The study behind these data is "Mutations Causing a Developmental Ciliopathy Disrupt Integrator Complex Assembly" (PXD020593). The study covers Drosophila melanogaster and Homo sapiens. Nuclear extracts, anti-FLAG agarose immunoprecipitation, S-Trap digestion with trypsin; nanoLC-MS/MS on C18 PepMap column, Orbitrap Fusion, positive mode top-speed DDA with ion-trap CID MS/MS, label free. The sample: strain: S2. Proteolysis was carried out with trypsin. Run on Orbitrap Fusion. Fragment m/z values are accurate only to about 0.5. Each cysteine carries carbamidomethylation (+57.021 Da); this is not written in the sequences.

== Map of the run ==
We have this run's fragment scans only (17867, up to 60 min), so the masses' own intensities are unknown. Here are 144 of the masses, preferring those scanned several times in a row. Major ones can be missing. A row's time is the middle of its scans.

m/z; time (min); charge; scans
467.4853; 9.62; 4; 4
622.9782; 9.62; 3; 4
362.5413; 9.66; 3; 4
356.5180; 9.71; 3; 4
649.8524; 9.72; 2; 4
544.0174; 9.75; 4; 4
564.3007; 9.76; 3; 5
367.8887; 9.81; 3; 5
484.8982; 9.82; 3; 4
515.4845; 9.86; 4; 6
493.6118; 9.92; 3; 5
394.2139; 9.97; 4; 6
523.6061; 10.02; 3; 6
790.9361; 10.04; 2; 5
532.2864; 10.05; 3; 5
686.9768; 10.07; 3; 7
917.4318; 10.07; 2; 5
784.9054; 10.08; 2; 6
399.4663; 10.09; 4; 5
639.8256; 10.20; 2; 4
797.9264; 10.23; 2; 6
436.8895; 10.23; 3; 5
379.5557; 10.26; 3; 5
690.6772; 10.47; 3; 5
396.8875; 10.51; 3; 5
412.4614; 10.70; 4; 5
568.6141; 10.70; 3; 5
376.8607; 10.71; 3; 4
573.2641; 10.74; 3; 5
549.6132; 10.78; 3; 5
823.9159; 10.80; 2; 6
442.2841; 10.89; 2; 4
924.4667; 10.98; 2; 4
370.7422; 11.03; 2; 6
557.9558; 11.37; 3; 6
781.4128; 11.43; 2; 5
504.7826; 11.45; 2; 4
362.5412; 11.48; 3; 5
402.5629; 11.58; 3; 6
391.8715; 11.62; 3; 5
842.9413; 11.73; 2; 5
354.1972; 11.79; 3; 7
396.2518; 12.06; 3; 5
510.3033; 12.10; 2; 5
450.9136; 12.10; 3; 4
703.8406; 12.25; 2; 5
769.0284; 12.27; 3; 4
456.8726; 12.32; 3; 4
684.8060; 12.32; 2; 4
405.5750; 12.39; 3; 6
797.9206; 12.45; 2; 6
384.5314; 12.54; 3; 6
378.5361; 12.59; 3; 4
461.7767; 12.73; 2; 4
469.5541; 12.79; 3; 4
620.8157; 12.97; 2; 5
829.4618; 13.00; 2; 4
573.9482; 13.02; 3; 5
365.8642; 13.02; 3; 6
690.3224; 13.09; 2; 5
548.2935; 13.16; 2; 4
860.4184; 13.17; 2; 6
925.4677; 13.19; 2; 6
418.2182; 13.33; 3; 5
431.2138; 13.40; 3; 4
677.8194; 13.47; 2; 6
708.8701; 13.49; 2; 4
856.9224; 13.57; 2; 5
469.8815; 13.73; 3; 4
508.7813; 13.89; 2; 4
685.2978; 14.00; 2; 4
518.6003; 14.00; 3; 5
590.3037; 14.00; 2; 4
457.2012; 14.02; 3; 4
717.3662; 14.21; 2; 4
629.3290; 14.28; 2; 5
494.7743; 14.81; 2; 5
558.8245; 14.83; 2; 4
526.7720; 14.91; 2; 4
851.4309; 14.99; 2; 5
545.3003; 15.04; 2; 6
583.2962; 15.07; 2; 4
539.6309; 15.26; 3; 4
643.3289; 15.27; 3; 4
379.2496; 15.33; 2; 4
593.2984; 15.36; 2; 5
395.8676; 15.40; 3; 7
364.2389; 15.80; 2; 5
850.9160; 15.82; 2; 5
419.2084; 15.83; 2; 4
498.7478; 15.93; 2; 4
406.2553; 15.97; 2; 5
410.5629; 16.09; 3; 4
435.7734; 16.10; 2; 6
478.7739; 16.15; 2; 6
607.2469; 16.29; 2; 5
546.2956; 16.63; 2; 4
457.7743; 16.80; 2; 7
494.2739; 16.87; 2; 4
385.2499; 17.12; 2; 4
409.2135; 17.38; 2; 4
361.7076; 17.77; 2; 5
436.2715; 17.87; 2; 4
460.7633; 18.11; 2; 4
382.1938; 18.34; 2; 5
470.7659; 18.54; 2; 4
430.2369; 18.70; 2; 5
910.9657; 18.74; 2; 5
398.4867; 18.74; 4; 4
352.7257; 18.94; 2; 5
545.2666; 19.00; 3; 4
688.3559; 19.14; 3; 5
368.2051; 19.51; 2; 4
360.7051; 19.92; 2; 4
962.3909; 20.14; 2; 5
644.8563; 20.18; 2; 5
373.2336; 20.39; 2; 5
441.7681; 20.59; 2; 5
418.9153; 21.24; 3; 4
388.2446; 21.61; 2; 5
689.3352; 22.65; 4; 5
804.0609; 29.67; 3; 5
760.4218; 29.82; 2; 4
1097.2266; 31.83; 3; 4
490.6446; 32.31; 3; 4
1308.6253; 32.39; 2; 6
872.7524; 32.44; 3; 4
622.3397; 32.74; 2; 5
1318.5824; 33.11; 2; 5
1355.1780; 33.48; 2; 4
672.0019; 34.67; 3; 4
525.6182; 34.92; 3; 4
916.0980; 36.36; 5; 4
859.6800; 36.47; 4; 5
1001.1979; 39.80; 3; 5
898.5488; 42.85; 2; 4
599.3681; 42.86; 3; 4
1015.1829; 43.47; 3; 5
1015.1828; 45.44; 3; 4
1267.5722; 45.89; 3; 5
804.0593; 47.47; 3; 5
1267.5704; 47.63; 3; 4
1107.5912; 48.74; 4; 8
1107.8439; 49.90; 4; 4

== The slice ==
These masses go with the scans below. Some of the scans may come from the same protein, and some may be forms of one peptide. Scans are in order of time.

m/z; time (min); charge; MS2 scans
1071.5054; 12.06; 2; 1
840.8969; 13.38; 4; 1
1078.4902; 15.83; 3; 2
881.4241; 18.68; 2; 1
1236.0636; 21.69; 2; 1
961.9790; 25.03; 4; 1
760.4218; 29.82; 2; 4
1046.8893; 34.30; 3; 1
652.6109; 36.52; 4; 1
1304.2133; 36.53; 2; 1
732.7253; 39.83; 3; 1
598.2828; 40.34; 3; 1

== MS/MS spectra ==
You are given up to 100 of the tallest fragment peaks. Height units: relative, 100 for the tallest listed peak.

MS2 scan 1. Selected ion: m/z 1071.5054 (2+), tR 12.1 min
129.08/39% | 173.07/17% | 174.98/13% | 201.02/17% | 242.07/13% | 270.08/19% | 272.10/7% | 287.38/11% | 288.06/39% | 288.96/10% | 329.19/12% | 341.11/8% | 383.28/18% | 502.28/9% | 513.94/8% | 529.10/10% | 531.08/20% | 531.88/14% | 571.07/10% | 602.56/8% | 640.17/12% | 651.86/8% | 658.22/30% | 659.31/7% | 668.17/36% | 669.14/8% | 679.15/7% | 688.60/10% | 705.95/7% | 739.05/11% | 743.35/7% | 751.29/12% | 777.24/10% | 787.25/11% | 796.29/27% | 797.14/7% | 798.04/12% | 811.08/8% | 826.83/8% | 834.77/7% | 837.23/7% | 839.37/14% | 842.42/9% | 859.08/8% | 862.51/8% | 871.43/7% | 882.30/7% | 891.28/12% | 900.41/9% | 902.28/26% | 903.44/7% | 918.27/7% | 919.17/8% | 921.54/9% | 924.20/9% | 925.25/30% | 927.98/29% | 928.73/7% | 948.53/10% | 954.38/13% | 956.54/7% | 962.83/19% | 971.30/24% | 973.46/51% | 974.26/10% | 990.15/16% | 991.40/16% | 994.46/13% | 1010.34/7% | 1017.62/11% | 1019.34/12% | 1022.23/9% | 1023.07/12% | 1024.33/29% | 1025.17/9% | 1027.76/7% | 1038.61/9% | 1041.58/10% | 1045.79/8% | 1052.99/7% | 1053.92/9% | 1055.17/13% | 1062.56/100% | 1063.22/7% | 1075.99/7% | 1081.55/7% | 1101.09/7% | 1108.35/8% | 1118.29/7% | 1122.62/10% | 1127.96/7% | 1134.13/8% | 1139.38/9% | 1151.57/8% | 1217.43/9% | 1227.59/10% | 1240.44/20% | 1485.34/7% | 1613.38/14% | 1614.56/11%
Assigned peaks: 174.98: y1 +R, 531.08: y4 +QNN, 668.17: y5 +H, 796.29: y6 +Q, 925.25: y7 +E, 1024.33: y8 +V, 1139.38: y9 +D, 1240.44: y10 +T, 871.43: y14(2+), 927.98: y15(2+) +L, 971.30: y16(2+) +S, 1027.76: y17(2+) +I, 201.02: b2 +SI, 288.06: b3 +S, 529.10: b5 +LK, 658.22: b6 +E, 787.25: b7 +E, 902.28: b8 +D, 502.28: b9(2+) +T, 1118.29: b10 +D, 1217.43: b11 +V, 272.10: y2-NH3, 270.08: b3-H2O, 640.17: b6-H2O, 173.07: a2, 1062.56: p-H2O(2+), 659.31: b6+i, 669.14: y5+i, 797.14: y6+i, 903.44: b8+i, 1025.17: y8+i
Likeliest peptide: SISLKEEDTDVEQHQNNR
Match probability: 99%
From: LD30155p (lost, Q9VN21)

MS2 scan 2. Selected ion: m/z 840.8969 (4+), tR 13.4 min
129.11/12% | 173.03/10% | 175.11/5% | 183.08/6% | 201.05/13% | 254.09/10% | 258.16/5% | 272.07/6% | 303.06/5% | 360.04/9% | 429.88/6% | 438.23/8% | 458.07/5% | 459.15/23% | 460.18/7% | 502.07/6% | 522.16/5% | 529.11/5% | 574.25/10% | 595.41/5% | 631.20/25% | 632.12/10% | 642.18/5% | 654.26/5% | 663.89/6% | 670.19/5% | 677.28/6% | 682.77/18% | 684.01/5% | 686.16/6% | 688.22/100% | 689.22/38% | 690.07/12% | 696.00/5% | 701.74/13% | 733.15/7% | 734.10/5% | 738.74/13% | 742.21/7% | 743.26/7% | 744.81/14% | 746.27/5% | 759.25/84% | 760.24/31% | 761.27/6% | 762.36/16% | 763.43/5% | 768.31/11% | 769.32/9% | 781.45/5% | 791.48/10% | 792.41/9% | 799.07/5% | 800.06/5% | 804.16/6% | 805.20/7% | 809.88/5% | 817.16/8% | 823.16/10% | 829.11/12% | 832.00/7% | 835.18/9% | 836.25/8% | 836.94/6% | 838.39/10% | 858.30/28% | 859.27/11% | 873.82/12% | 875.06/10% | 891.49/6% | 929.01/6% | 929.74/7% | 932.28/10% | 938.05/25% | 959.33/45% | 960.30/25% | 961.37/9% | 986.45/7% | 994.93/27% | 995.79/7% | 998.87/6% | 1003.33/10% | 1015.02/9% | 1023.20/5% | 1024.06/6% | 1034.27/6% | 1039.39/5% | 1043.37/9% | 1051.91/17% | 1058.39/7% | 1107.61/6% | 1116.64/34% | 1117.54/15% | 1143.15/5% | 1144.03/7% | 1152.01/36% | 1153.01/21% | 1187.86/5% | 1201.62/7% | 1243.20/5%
Assigned peaks: 175.11: y1 +R, 303.06: y3 +GA, 360.04: y4 +G, 459.15: y5 +V, 574.25: y6 +D, 631.20: y7 +G, 688.22: y8 +G, 759.25: y9 +A, 858.30: y10 +V, 959.33: y11 +T, 1058.39: y12 +V, 438.23: b10(2+), 932.28: b11 +G, 1003.33: b12 +A, 838.39: b19(2+), 873.82: b20(2+) +A, 938.05: b21(2+) +Q, 994.93: b22(2+) +N, 682.77: b23(3+) +G, 1051.91: b24(2+) +G, 701.74: b24(3+), 1116.64: b25(2+) +E, 744.81: b25(3+), 1152.01: b26(2+) +A, 1201.62: b27(2+) +V, 670.19: y8-H2O, 742.21: y9-NH3, 460.18: y5+i, 632.12: y7+i, 689.22: y8+i, 760.24: y9+i, 859.27: y10+i, 960.30: y11+i
Likeliest peptide: KSASSTGANAGAGEDGKADAQNGGEAVTVAGGDVGGAR
Match probability: 99%
From: LD30155p (lost, Q9VN21)

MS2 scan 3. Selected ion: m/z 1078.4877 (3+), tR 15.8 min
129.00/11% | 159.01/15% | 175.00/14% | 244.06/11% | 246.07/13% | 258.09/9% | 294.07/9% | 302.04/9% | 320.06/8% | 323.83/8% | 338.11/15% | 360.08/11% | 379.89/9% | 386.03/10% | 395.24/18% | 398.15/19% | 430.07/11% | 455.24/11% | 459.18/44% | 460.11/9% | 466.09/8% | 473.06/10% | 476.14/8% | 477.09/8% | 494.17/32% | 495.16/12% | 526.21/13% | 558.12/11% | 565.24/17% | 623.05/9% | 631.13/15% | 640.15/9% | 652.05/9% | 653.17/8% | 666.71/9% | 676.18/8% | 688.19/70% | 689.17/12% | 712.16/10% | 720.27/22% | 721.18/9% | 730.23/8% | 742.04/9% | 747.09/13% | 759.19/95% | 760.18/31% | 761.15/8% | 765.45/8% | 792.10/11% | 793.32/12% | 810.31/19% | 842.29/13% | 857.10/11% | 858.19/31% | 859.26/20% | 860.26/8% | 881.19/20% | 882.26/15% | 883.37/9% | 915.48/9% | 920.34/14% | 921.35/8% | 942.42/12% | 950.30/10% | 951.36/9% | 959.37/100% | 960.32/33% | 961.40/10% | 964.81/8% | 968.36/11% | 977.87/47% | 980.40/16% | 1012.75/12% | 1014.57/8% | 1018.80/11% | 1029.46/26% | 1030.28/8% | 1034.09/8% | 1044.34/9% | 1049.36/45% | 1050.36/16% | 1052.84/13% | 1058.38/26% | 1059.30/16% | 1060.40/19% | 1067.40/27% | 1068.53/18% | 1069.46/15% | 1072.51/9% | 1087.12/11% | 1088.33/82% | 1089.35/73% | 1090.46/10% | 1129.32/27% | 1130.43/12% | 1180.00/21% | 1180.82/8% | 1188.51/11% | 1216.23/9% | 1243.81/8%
Relative to scan 2, this peptide measures about 127.12 Da lighter. Recurring here: scan 2's y4, y5, y7, y8, y9, y10, y11 and y12. Moved by the same mass, divided by the ion's charge: scan 2's b25(2+) to 1052.84 (b24(2+) here), b26(2+) to 1088.33 (b25(2+) here).
Assigned peaks: 175.00: y1 +R, 360.08: y4 +GGA, 459.18: y5 +V, 631.13: y7 +GD, 688.19: y8 +G, 759.19: y9 +A, 858.19: y10 +V, 959.37: y11 +T, 1058.38: y12 +V, 1029.46: y23(2+), 1087.12: y24(2+) +D, 1243.81: y28(2+), 1049.36: y36(3+), 159.01: b2 +SA, 676.18: b8, 747.09: b9 +A, 1052.84: b24(2+), 1088.33: b25(2+) +A, 1188.51: b27(2+) +VT, 473.06: b6-H2O, 1072.51: p-H2O(3+), 460.11: y5+i, 689.17: y8+i, 760.18: y9+i, 859.26: y10+i, 960.32: y11+i, 1059.30: y12+i
Likeliest peptide: SASSTGANAGAGEDGKADAQN(deam)GGEAVTVAGGDVGGAR
Match probability: 90%
Could also be: SASSTGANAGAGEDGKADAQ(deam)NGGEAVTVAGGDVGGAR, 5%
From: LD30155p (lost, Q9VN21)

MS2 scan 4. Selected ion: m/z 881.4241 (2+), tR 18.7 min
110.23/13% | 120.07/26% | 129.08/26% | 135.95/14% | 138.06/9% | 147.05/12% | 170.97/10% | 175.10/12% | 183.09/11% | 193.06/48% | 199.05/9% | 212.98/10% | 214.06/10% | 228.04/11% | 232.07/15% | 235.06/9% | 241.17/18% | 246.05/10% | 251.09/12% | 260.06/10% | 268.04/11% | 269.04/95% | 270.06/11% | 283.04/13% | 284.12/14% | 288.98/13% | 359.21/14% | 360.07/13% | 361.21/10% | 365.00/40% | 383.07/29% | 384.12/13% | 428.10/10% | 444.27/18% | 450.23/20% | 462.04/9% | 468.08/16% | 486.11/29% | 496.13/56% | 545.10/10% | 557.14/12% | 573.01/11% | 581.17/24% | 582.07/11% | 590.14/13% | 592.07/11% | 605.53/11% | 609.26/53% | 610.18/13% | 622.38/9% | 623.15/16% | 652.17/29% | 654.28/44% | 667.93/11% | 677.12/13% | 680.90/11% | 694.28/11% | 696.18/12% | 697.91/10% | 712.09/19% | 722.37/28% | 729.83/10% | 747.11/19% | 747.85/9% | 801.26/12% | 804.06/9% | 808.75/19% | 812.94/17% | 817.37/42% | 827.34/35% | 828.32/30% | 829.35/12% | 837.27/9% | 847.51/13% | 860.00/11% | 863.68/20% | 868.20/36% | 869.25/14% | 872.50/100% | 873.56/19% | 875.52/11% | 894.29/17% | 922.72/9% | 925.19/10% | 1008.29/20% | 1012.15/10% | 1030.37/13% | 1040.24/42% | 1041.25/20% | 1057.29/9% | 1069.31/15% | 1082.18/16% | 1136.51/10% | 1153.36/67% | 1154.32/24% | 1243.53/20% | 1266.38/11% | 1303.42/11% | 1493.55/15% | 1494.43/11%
Assigned peaks: 147.05: y1 +K, 450.23: y3 +FR, 868.20: y6 +CEE, 1040.24: y8 +GD, 1153.36: y9 +L, 1493.55: y12 +NLI, 812.94: y13(2+) +M, 269.04: b2 +HM, 383.07: b3 +N, 496.13: b4 +L, 609.26: b5 +I, 722.37: b6 +L, 894.29: b8 +GD, 251.09: b2-H2O, 365.00: b3-H2O, 468.08: a4, 581.17: a5, 694.28: a6, 872.50: p-H2O(2+), 120.07: F immonium, 610.18: b5+i, 869.25: y6+i, 1041.25: y8+i, 1154.32: y9+i, 1494.43: y12+i
Likeliest peptide: HMNLILGDCEEFRK
Match probability: 99%
From: Small nuclear ribonucleoprotein-associated protein B (SmB, Q05856)

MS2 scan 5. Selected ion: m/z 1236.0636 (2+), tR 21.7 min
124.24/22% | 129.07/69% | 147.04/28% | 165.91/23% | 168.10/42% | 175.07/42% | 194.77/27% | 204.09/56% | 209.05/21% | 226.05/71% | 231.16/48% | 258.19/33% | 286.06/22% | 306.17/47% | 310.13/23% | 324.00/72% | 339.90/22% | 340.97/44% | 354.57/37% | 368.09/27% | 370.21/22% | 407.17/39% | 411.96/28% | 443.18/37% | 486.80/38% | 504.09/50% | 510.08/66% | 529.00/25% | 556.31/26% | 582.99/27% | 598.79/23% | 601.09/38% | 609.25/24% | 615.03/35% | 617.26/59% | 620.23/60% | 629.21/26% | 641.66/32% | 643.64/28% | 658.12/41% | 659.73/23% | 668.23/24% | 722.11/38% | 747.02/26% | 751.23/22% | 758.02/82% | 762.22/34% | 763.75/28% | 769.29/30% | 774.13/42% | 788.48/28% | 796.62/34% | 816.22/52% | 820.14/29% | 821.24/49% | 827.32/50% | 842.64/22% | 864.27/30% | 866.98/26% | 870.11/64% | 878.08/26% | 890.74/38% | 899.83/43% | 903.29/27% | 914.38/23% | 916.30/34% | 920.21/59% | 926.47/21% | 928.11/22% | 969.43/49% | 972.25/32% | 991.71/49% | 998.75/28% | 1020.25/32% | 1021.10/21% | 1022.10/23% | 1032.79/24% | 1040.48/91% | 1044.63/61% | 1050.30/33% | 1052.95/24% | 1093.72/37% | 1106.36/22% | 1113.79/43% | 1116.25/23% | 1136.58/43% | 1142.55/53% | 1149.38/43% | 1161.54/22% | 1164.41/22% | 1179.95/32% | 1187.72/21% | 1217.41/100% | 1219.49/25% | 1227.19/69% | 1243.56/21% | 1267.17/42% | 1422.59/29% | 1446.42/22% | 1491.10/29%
Assigned peaks: 147.04: y1 +K, 504.09: y5, 617.26: y6 +L, 916.30: y9 +EAV, 1219.49: y12 +SES, 899.83: y17(2+), 324.00: b3 +SVH, 510.08: b5 +GE, 774.13: b7 +YT, 129.07: y1-H2O, 972.25: b9-H2O, 769.29: y8-H2O or b14-H2O(2+), 1227.19: p-H2O(2+)
Likeliest peptide: SVHGEYTDTDFSESEAVLQAGTK
Match probability: 99%
From: Protein hu-li tai shao (hts, Q02645)

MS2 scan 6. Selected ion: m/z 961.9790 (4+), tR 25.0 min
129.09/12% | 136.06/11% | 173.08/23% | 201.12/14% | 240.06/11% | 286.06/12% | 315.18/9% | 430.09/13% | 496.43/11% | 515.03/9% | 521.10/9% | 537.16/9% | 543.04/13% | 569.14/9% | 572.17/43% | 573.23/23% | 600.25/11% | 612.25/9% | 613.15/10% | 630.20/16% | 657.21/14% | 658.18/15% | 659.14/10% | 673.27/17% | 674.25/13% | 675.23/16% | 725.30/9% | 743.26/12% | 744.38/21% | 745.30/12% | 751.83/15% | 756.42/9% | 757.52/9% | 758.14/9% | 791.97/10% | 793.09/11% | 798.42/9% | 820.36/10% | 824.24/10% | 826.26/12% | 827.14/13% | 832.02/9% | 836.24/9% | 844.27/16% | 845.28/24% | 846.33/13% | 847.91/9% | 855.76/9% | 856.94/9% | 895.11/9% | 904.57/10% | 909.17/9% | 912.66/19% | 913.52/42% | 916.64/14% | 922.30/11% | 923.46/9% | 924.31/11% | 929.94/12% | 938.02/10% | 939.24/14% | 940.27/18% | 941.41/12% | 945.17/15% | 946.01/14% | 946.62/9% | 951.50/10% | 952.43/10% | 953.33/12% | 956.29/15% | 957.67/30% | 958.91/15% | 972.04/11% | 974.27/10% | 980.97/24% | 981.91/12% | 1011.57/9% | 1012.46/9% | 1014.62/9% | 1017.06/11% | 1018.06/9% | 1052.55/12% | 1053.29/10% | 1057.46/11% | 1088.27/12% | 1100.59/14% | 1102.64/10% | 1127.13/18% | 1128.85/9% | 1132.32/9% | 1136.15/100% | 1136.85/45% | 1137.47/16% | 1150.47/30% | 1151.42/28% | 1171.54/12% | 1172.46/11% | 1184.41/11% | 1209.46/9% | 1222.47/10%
Assigned peaks: 572.17: y5, 673.27: y6 +T, 744.38: y7 +A, 845.28: y8 +T, 974.27: y9 +E, 1132.32: y11 +SA, 980.97: y20(2+), 1136.15: y24(2+), 1171.54: y25(2+) +A, 201.12: b2 +SL, 315.18: b3 +N, 430.09: b4 +D, 543.04: b5 +L, 630.20: b6 +S, 743.26: b7 +L, 844.27: b8 +T, 173.08: a2, 725.30: b7-H2O or y23(3+), 745.30: y7+i, 846.33: y8+i
Likeliest peptide: SLNDLSLTITTGGETAPAAAAGEGGEKAESAETATPVQTK
Match probability: 99%
From: LD30155p (lost, Q9VN21)

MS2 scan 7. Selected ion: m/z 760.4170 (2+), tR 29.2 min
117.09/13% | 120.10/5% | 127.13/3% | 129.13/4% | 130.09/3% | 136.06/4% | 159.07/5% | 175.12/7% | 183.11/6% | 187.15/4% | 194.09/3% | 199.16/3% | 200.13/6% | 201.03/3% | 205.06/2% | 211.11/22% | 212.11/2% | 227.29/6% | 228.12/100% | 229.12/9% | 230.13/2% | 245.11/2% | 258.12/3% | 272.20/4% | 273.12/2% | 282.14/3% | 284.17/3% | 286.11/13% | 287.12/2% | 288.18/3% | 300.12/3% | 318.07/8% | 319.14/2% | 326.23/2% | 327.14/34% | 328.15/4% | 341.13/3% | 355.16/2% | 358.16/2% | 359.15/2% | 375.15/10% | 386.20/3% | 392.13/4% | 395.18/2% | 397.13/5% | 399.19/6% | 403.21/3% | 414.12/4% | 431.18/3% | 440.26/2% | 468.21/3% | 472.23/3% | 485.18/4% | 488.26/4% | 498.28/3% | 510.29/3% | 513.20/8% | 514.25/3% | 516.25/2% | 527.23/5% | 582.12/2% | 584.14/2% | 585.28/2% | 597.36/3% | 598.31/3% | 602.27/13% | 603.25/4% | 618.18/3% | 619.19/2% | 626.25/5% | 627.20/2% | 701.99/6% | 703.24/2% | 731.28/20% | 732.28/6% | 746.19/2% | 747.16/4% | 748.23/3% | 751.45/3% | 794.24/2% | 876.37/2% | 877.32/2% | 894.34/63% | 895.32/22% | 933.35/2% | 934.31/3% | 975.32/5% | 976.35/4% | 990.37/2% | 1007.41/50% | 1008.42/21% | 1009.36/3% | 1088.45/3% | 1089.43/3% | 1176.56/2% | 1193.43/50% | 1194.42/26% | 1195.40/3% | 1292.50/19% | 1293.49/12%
Assigned peaks: 175.12: y1 +R, 288.18: y2 +L, 375.15: y3 +S, 488.26: y4 +I, 602.27: y5 +N, 731.28: y6 +E, 894.34: y7 +Y, 1007.41: y8 +L, 1193.43: y9 +W, 1292.50: y10 +V, 228.12: b2 +VQ, 327.14: b3 +V, 513.20: b4 +W, 626.25: b5 +L, 358.16: y3-NH3, 585.28: y5-NH3, 876.37: y7-H2O, 877.32: y7-NH3, 1176.56: y9-NH3, 211.11: b2-NH3, 200.13: a2, 485.18: a4, 598.31: a5, 136.06: Y immonium, 159.07: W immonium, 514.25: b4+i, 603.25: y5+i, 627.20: b5+i, 732.28: y6+i, 895.32: y7+i, 1008.42: y8+i, 1194.42: y9+i, 1293.49: y10+i
Likeliest peptide: VQVWLYENISLR
Match probability: 99%
From: Probable small nuclear ribonucleoprotein E (SmE, Q9VLV5)

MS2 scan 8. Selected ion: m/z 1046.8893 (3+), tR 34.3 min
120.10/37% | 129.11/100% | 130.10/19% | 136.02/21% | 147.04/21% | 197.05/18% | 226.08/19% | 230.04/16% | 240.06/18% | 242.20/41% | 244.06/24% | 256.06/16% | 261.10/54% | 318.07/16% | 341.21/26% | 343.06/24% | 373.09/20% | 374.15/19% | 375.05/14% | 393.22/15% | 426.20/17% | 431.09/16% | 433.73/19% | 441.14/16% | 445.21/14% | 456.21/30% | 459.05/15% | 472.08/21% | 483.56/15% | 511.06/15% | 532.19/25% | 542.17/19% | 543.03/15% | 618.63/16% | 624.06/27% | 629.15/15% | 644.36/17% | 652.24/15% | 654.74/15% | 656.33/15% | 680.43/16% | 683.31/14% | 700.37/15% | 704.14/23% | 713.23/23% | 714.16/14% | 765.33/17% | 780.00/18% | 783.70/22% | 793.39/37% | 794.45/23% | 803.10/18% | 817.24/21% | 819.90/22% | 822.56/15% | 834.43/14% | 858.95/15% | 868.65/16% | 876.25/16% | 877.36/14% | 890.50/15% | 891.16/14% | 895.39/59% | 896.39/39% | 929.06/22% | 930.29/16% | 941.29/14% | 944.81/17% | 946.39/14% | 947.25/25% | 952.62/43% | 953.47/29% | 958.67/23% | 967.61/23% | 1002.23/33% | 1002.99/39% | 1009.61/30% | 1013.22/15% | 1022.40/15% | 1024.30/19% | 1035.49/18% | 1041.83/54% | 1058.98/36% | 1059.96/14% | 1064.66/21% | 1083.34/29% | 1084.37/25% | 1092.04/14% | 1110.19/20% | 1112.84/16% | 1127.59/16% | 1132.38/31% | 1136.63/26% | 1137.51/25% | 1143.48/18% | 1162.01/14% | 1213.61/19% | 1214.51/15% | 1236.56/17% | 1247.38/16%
Assigned peaks: 147.04: y1 +K, 261.10: y2 +N, 445.21: y4 +AL, 532.19: y5 +S, 817.24: y8 +ITA, 946.39: y9 +E, 1083.34: y10 +H, 765.33: y14(2+), 952.62: y17(2+) +NPY, 1002.23: y18(2+) +V, 1058.98: y19(2+) +L, 1132.38: y20(2+) +F, 1213.61: y21(2+) +Y, 242.20: b2 +LK, 341.21: b3 +V, 456.21: b4 +D, 713.23: b6 +QE, 876.25: b7 +Y, 1136.63: b9 +FL, 890.50: b15(2+), 947.25: b16(2+) +L, 129.11: y1-H2O, 895.39: y16(2+) or y23(3+), 120.10: F immonium, 136.02: Y immonium, 1084.37: y10+i
Likeliest peptide: LKVDQEYFLVNPYGLLYHEITASALNK
Match probability: 99%
From: Protein hu-li tai shao (hts, Q02645)

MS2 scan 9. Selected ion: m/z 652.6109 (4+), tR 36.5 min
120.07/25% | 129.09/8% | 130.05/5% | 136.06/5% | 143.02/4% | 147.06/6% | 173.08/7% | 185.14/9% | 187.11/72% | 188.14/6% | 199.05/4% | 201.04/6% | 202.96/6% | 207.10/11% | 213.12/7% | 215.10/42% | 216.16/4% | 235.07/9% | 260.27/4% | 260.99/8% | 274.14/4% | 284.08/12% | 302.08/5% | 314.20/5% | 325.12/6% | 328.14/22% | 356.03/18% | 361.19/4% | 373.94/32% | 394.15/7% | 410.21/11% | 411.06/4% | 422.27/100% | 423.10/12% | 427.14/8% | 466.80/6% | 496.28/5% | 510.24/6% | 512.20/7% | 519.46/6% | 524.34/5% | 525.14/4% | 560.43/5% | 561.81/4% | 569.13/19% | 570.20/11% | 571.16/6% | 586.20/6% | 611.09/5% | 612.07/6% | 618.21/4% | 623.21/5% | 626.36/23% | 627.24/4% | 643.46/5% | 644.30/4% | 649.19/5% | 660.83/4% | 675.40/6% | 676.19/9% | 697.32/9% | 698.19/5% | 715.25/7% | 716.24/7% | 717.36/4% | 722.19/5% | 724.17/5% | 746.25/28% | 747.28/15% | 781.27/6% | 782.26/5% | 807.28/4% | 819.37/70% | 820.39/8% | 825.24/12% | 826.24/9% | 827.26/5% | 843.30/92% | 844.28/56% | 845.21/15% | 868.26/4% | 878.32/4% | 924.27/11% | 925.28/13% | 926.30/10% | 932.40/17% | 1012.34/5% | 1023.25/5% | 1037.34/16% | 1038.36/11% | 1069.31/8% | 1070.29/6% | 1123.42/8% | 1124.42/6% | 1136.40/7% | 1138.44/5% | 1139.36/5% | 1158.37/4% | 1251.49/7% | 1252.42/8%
Assigned peaks: 147.06: y1 +K, 422.27: y3 +FQ, 649.19: y5 +NL, 746.25: y6 +P, 373.94: y6(2+), 843.30: y7 +P, 215.10: b2 +TI, 328.14: b3 +I, 427.14: b4 +V, 1123.42: b10, 1251.49: b11 +Q, 626.36: b11(2+), 676.19: b12(2+) +V, 1037.34: b19(2+), 510.24: b5-H2O, 187.11: a2, 120.07: F immonium, 423.10: y3+i, 747.28: y6+i, 844.28: y7+i, 1124.42: b10+i
Likeliest peptide: TIIVTIVHDMQVVDSLPPNLFQK
Match probability: 99%
From: LD30155p (lost, Q9VN21)

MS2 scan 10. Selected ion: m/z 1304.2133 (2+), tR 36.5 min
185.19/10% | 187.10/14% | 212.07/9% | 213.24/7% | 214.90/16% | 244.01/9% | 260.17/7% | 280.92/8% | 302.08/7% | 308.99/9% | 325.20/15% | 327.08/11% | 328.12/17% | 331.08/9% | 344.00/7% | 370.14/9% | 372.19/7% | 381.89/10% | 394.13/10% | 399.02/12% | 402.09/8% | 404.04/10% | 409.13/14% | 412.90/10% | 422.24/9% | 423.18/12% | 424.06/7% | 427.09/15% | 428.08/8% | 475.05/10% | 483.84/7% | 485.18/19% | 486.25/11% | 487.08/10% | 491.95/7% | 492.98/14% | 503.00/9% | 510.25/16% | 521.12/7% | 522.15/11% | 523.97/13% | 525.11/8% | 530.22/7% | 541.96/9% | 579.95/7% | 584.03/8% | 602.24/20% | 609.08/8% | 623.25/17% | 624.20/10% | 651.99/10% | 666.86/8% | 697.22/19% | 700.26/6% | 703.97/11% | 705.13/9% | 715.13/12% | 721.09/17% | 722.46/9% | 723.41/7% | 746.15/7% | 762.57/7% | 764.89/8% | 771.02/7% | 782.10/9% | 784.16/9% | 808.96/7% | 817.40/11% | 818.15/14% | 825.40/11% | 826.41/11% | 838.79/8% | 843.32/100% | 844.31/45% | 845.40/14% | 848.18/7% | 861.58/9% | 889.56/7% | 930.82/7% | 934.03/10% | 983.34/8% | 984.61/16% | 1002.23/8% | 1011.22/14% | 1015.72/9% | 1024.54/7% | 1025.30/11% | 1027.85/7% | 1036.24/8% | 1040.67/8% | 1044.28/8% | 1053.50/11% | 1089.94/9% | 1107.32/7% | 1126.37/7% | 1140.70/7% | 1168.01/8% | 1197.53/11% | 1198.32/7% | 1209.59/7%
Same neutral mass as scan 9, at another charge and at about the same time. Recurring here: that scan's b2, b3, b4, y3, y6 and y7.
Assigned peaks: 422.24: y3 +FQK, 746.15: y6 +PNL, 843.32: y7 +P, 1040.67: y18(2+), 214.90: b2 +TI, 328.12: b3 +I, 427.09: b4 +V, 404.04: y3-H2O, 825.40: y7-H2O, 409.13: b4-H2O, 510.25: b5-H2O, 623.25: b6-H2O, 722.46: b7-H2O, 187.10: a2, 844.31: y7+i
Likeliest peptide: TIIVTIVHDMQVVDSLPPNLFQK
Match probability: 90%
From: LD30155p (lost, Q9VN21)

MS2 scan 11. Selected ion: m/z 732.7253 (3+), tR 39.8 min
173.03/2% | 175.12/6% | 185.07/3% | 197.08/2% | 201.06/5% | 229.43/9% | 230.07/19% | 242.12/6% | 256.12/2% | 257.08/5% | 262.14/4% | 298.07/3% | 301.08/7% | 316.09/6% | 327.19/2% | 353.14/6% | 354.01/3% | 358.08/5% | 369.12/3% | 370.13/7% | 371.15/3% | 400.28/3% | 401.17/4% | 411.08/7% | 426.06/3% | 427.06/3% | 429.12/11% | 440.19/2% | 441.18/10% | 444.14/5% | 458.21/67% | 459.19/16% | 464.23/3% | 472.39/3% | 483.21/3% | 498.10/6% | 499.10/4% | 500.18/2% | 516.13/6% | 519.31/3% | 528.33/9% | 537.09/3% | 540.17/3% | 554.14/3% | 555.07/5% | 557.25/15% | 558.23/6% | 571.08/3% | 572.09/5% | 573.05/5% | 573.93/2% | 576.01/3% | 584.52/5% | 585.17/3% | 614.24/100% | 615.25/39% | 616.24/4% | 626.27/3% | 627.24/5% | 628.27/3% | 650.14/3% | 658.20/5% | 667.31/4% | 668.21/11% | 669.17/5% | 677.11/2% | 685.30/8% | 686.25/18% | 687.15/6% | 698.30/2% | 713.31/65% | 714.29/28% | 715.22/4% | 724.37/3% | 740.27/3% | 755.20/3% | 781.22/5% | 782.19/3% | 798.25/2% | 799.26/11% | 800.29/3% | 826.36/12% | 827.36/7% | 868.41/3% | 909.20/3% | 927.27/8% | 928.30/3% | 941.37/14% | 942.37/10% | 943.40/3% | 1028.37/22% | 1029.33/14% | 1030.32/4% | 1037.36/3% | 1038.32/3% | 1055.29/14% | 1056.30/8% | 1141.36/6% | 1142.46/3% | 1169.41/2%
Assigned peaks: 175.12: y1 +R, 262.14: y2 +S, 458.21: y4 +PV, 229.43: y4(2+), 557.25: y5 +V, 614.24: y6 +G, 713.31: y7 +V, 826.36: y8 +I, 941.37: y9 +D, 1028.37: y10 +S, 173.03: b2 +DG, 230.07: b3 +G, 301.08: b4 +A, 358.08: b5 +G, 429.12: b6 +A, 516.13: b7 +S, 573.05: b8 +G, 686.25: b9 +I, 799.26: b10 +L, 927.27: b11 +Q, 1055.29: b12 +Q, 528.33: b12(2+), 441.18: y4-NH3, 668.21: b9-H2O, 459.19: y4+i, 558.23: y5+i, 573.93: b8+i, 615.25: y6+i, 669.17: b9-H2O+i, 687.15: b9+i, 714.29: y7+i, 800.29: b10+i, 827.36: y8+i, 928.30: b11+i, 942.37: y9+i, 1029.33: y10+i, 1056.30: b12+i
Likeliest peptide: DGGAGASGILQQLSDIVGVPVSR
Match probability: 99%
From: Protein hu-li tai shao (hts, Q02645)

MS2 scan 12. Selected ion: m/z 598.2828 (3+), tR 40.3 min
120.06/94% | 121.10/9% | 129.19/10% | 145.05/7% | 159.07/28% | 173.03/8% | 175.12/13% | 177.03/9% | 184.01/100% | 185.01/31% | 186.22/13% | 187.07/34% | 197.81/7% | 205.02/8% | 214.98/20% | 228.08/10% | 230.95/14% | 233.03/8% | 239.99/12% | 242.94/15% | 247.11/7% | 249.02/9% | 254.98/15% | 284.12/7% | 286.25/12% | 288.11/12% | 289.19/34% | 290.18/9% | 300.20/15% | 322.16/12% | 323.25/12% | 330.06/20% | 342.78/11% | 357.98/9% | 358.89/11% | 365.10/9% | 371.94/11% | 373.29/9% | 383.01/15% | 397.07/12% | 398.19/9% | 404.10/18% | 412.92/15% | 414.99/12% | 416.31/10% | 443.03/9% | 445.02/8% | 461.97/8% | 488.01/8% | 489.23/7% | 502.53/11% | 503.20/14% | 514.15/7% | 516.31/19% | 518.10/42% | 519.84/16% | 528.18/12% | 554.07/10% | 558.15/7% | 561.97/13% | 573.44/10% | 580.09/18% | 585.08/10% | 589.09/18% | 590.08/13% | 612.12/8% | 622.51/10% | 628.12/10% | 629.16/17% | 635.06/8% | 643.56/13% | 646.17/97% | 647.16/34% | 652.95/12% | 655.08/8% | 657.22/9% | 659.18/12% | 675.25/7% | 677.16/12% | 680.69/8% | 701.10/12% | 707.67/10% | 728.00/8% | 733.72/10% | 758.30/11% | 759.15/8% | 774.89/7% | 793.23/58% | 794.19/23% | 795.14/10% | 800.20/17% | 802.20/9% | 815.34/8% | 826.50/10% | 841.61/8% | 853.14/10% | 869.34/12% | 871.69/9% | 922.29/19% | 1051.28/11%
Assigned peaks: 175.12: y1 +R, 289.19: y3 +GG, 145.05: y3(2+), 404.10: y4 +D, 518.10: y5 +N, 589.09: y6 +A, 646.17: y7 +G, 793.23: y8 +F, 397.07: y8(2+), 922.29: y9 +E, 461.97: y9(2+), 1051.28: y10 +E, 187.07: b2 +DA, 300.20: b3 +L, 159.07: a2, 120.06: F immonium, 647.16: y7+i, 794.19: y8+i
Likeliest peptide: DALTDLLEEFGANDGGR
Match probability: 99%
From: Purine-rich binding protein-alpha, isoform B (Pur-alpha, Q9V4D9)

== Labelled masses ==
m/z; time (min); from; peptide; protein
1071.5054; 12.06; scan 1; SISLKEEDTDVEQHQNNR; lost
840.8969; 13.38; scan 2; KSASSTGANAGAGEDGKADAQNGGEAVTVAGGDVGGAR; lost
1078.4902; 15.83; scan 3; SASSTGANAGAGEDGKADAQN(deam)GGEAVTVAGGDVGGAR (site uncertain); lost
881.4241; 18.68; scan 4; HMNLILGDCEEFRK; SmB
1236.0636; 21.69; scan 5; SVHGEYTDTDFSESEAVLQAGTK; hts
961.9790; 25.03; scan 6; SLNDLSLTITTGGETAPAAAAGEGGEKAESAETATPVQTK; lost
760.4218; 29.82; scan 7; VQVWLYENISLR; SmE
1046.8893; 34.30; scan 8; LKVDQEYFLVNPYGLLYHEITASALNK; hts
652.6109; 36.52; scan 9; TIIVTIVHDMQVVDSLPPNLFQK; lost
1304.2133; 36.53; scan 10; TIIVTIVHDMQVVDSLPPNLFQK; lost
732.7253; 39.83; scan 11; DGGAGASGILQQLSDIVGVPVSR; hts
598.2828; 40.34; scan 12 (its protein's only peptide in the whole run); DALTDLLEEFGANDGGR; Pur-alpha (rests on one peptide)

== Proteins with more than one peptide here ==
- Scans 1, 2, 3, 6, 9 and 10: 5 peptides of LD30155p (lost, Q9VN21). These scans cover residues 199-221, 277-294, 445-484 and 499-536 of its 545 residues.
- Scans 5, 8 and 11: 3 peptides of Protein hu-li tai shao (hts, Q02645). These scans cover residues 65-87, 147-173 and 603-625 of its 1156 residues.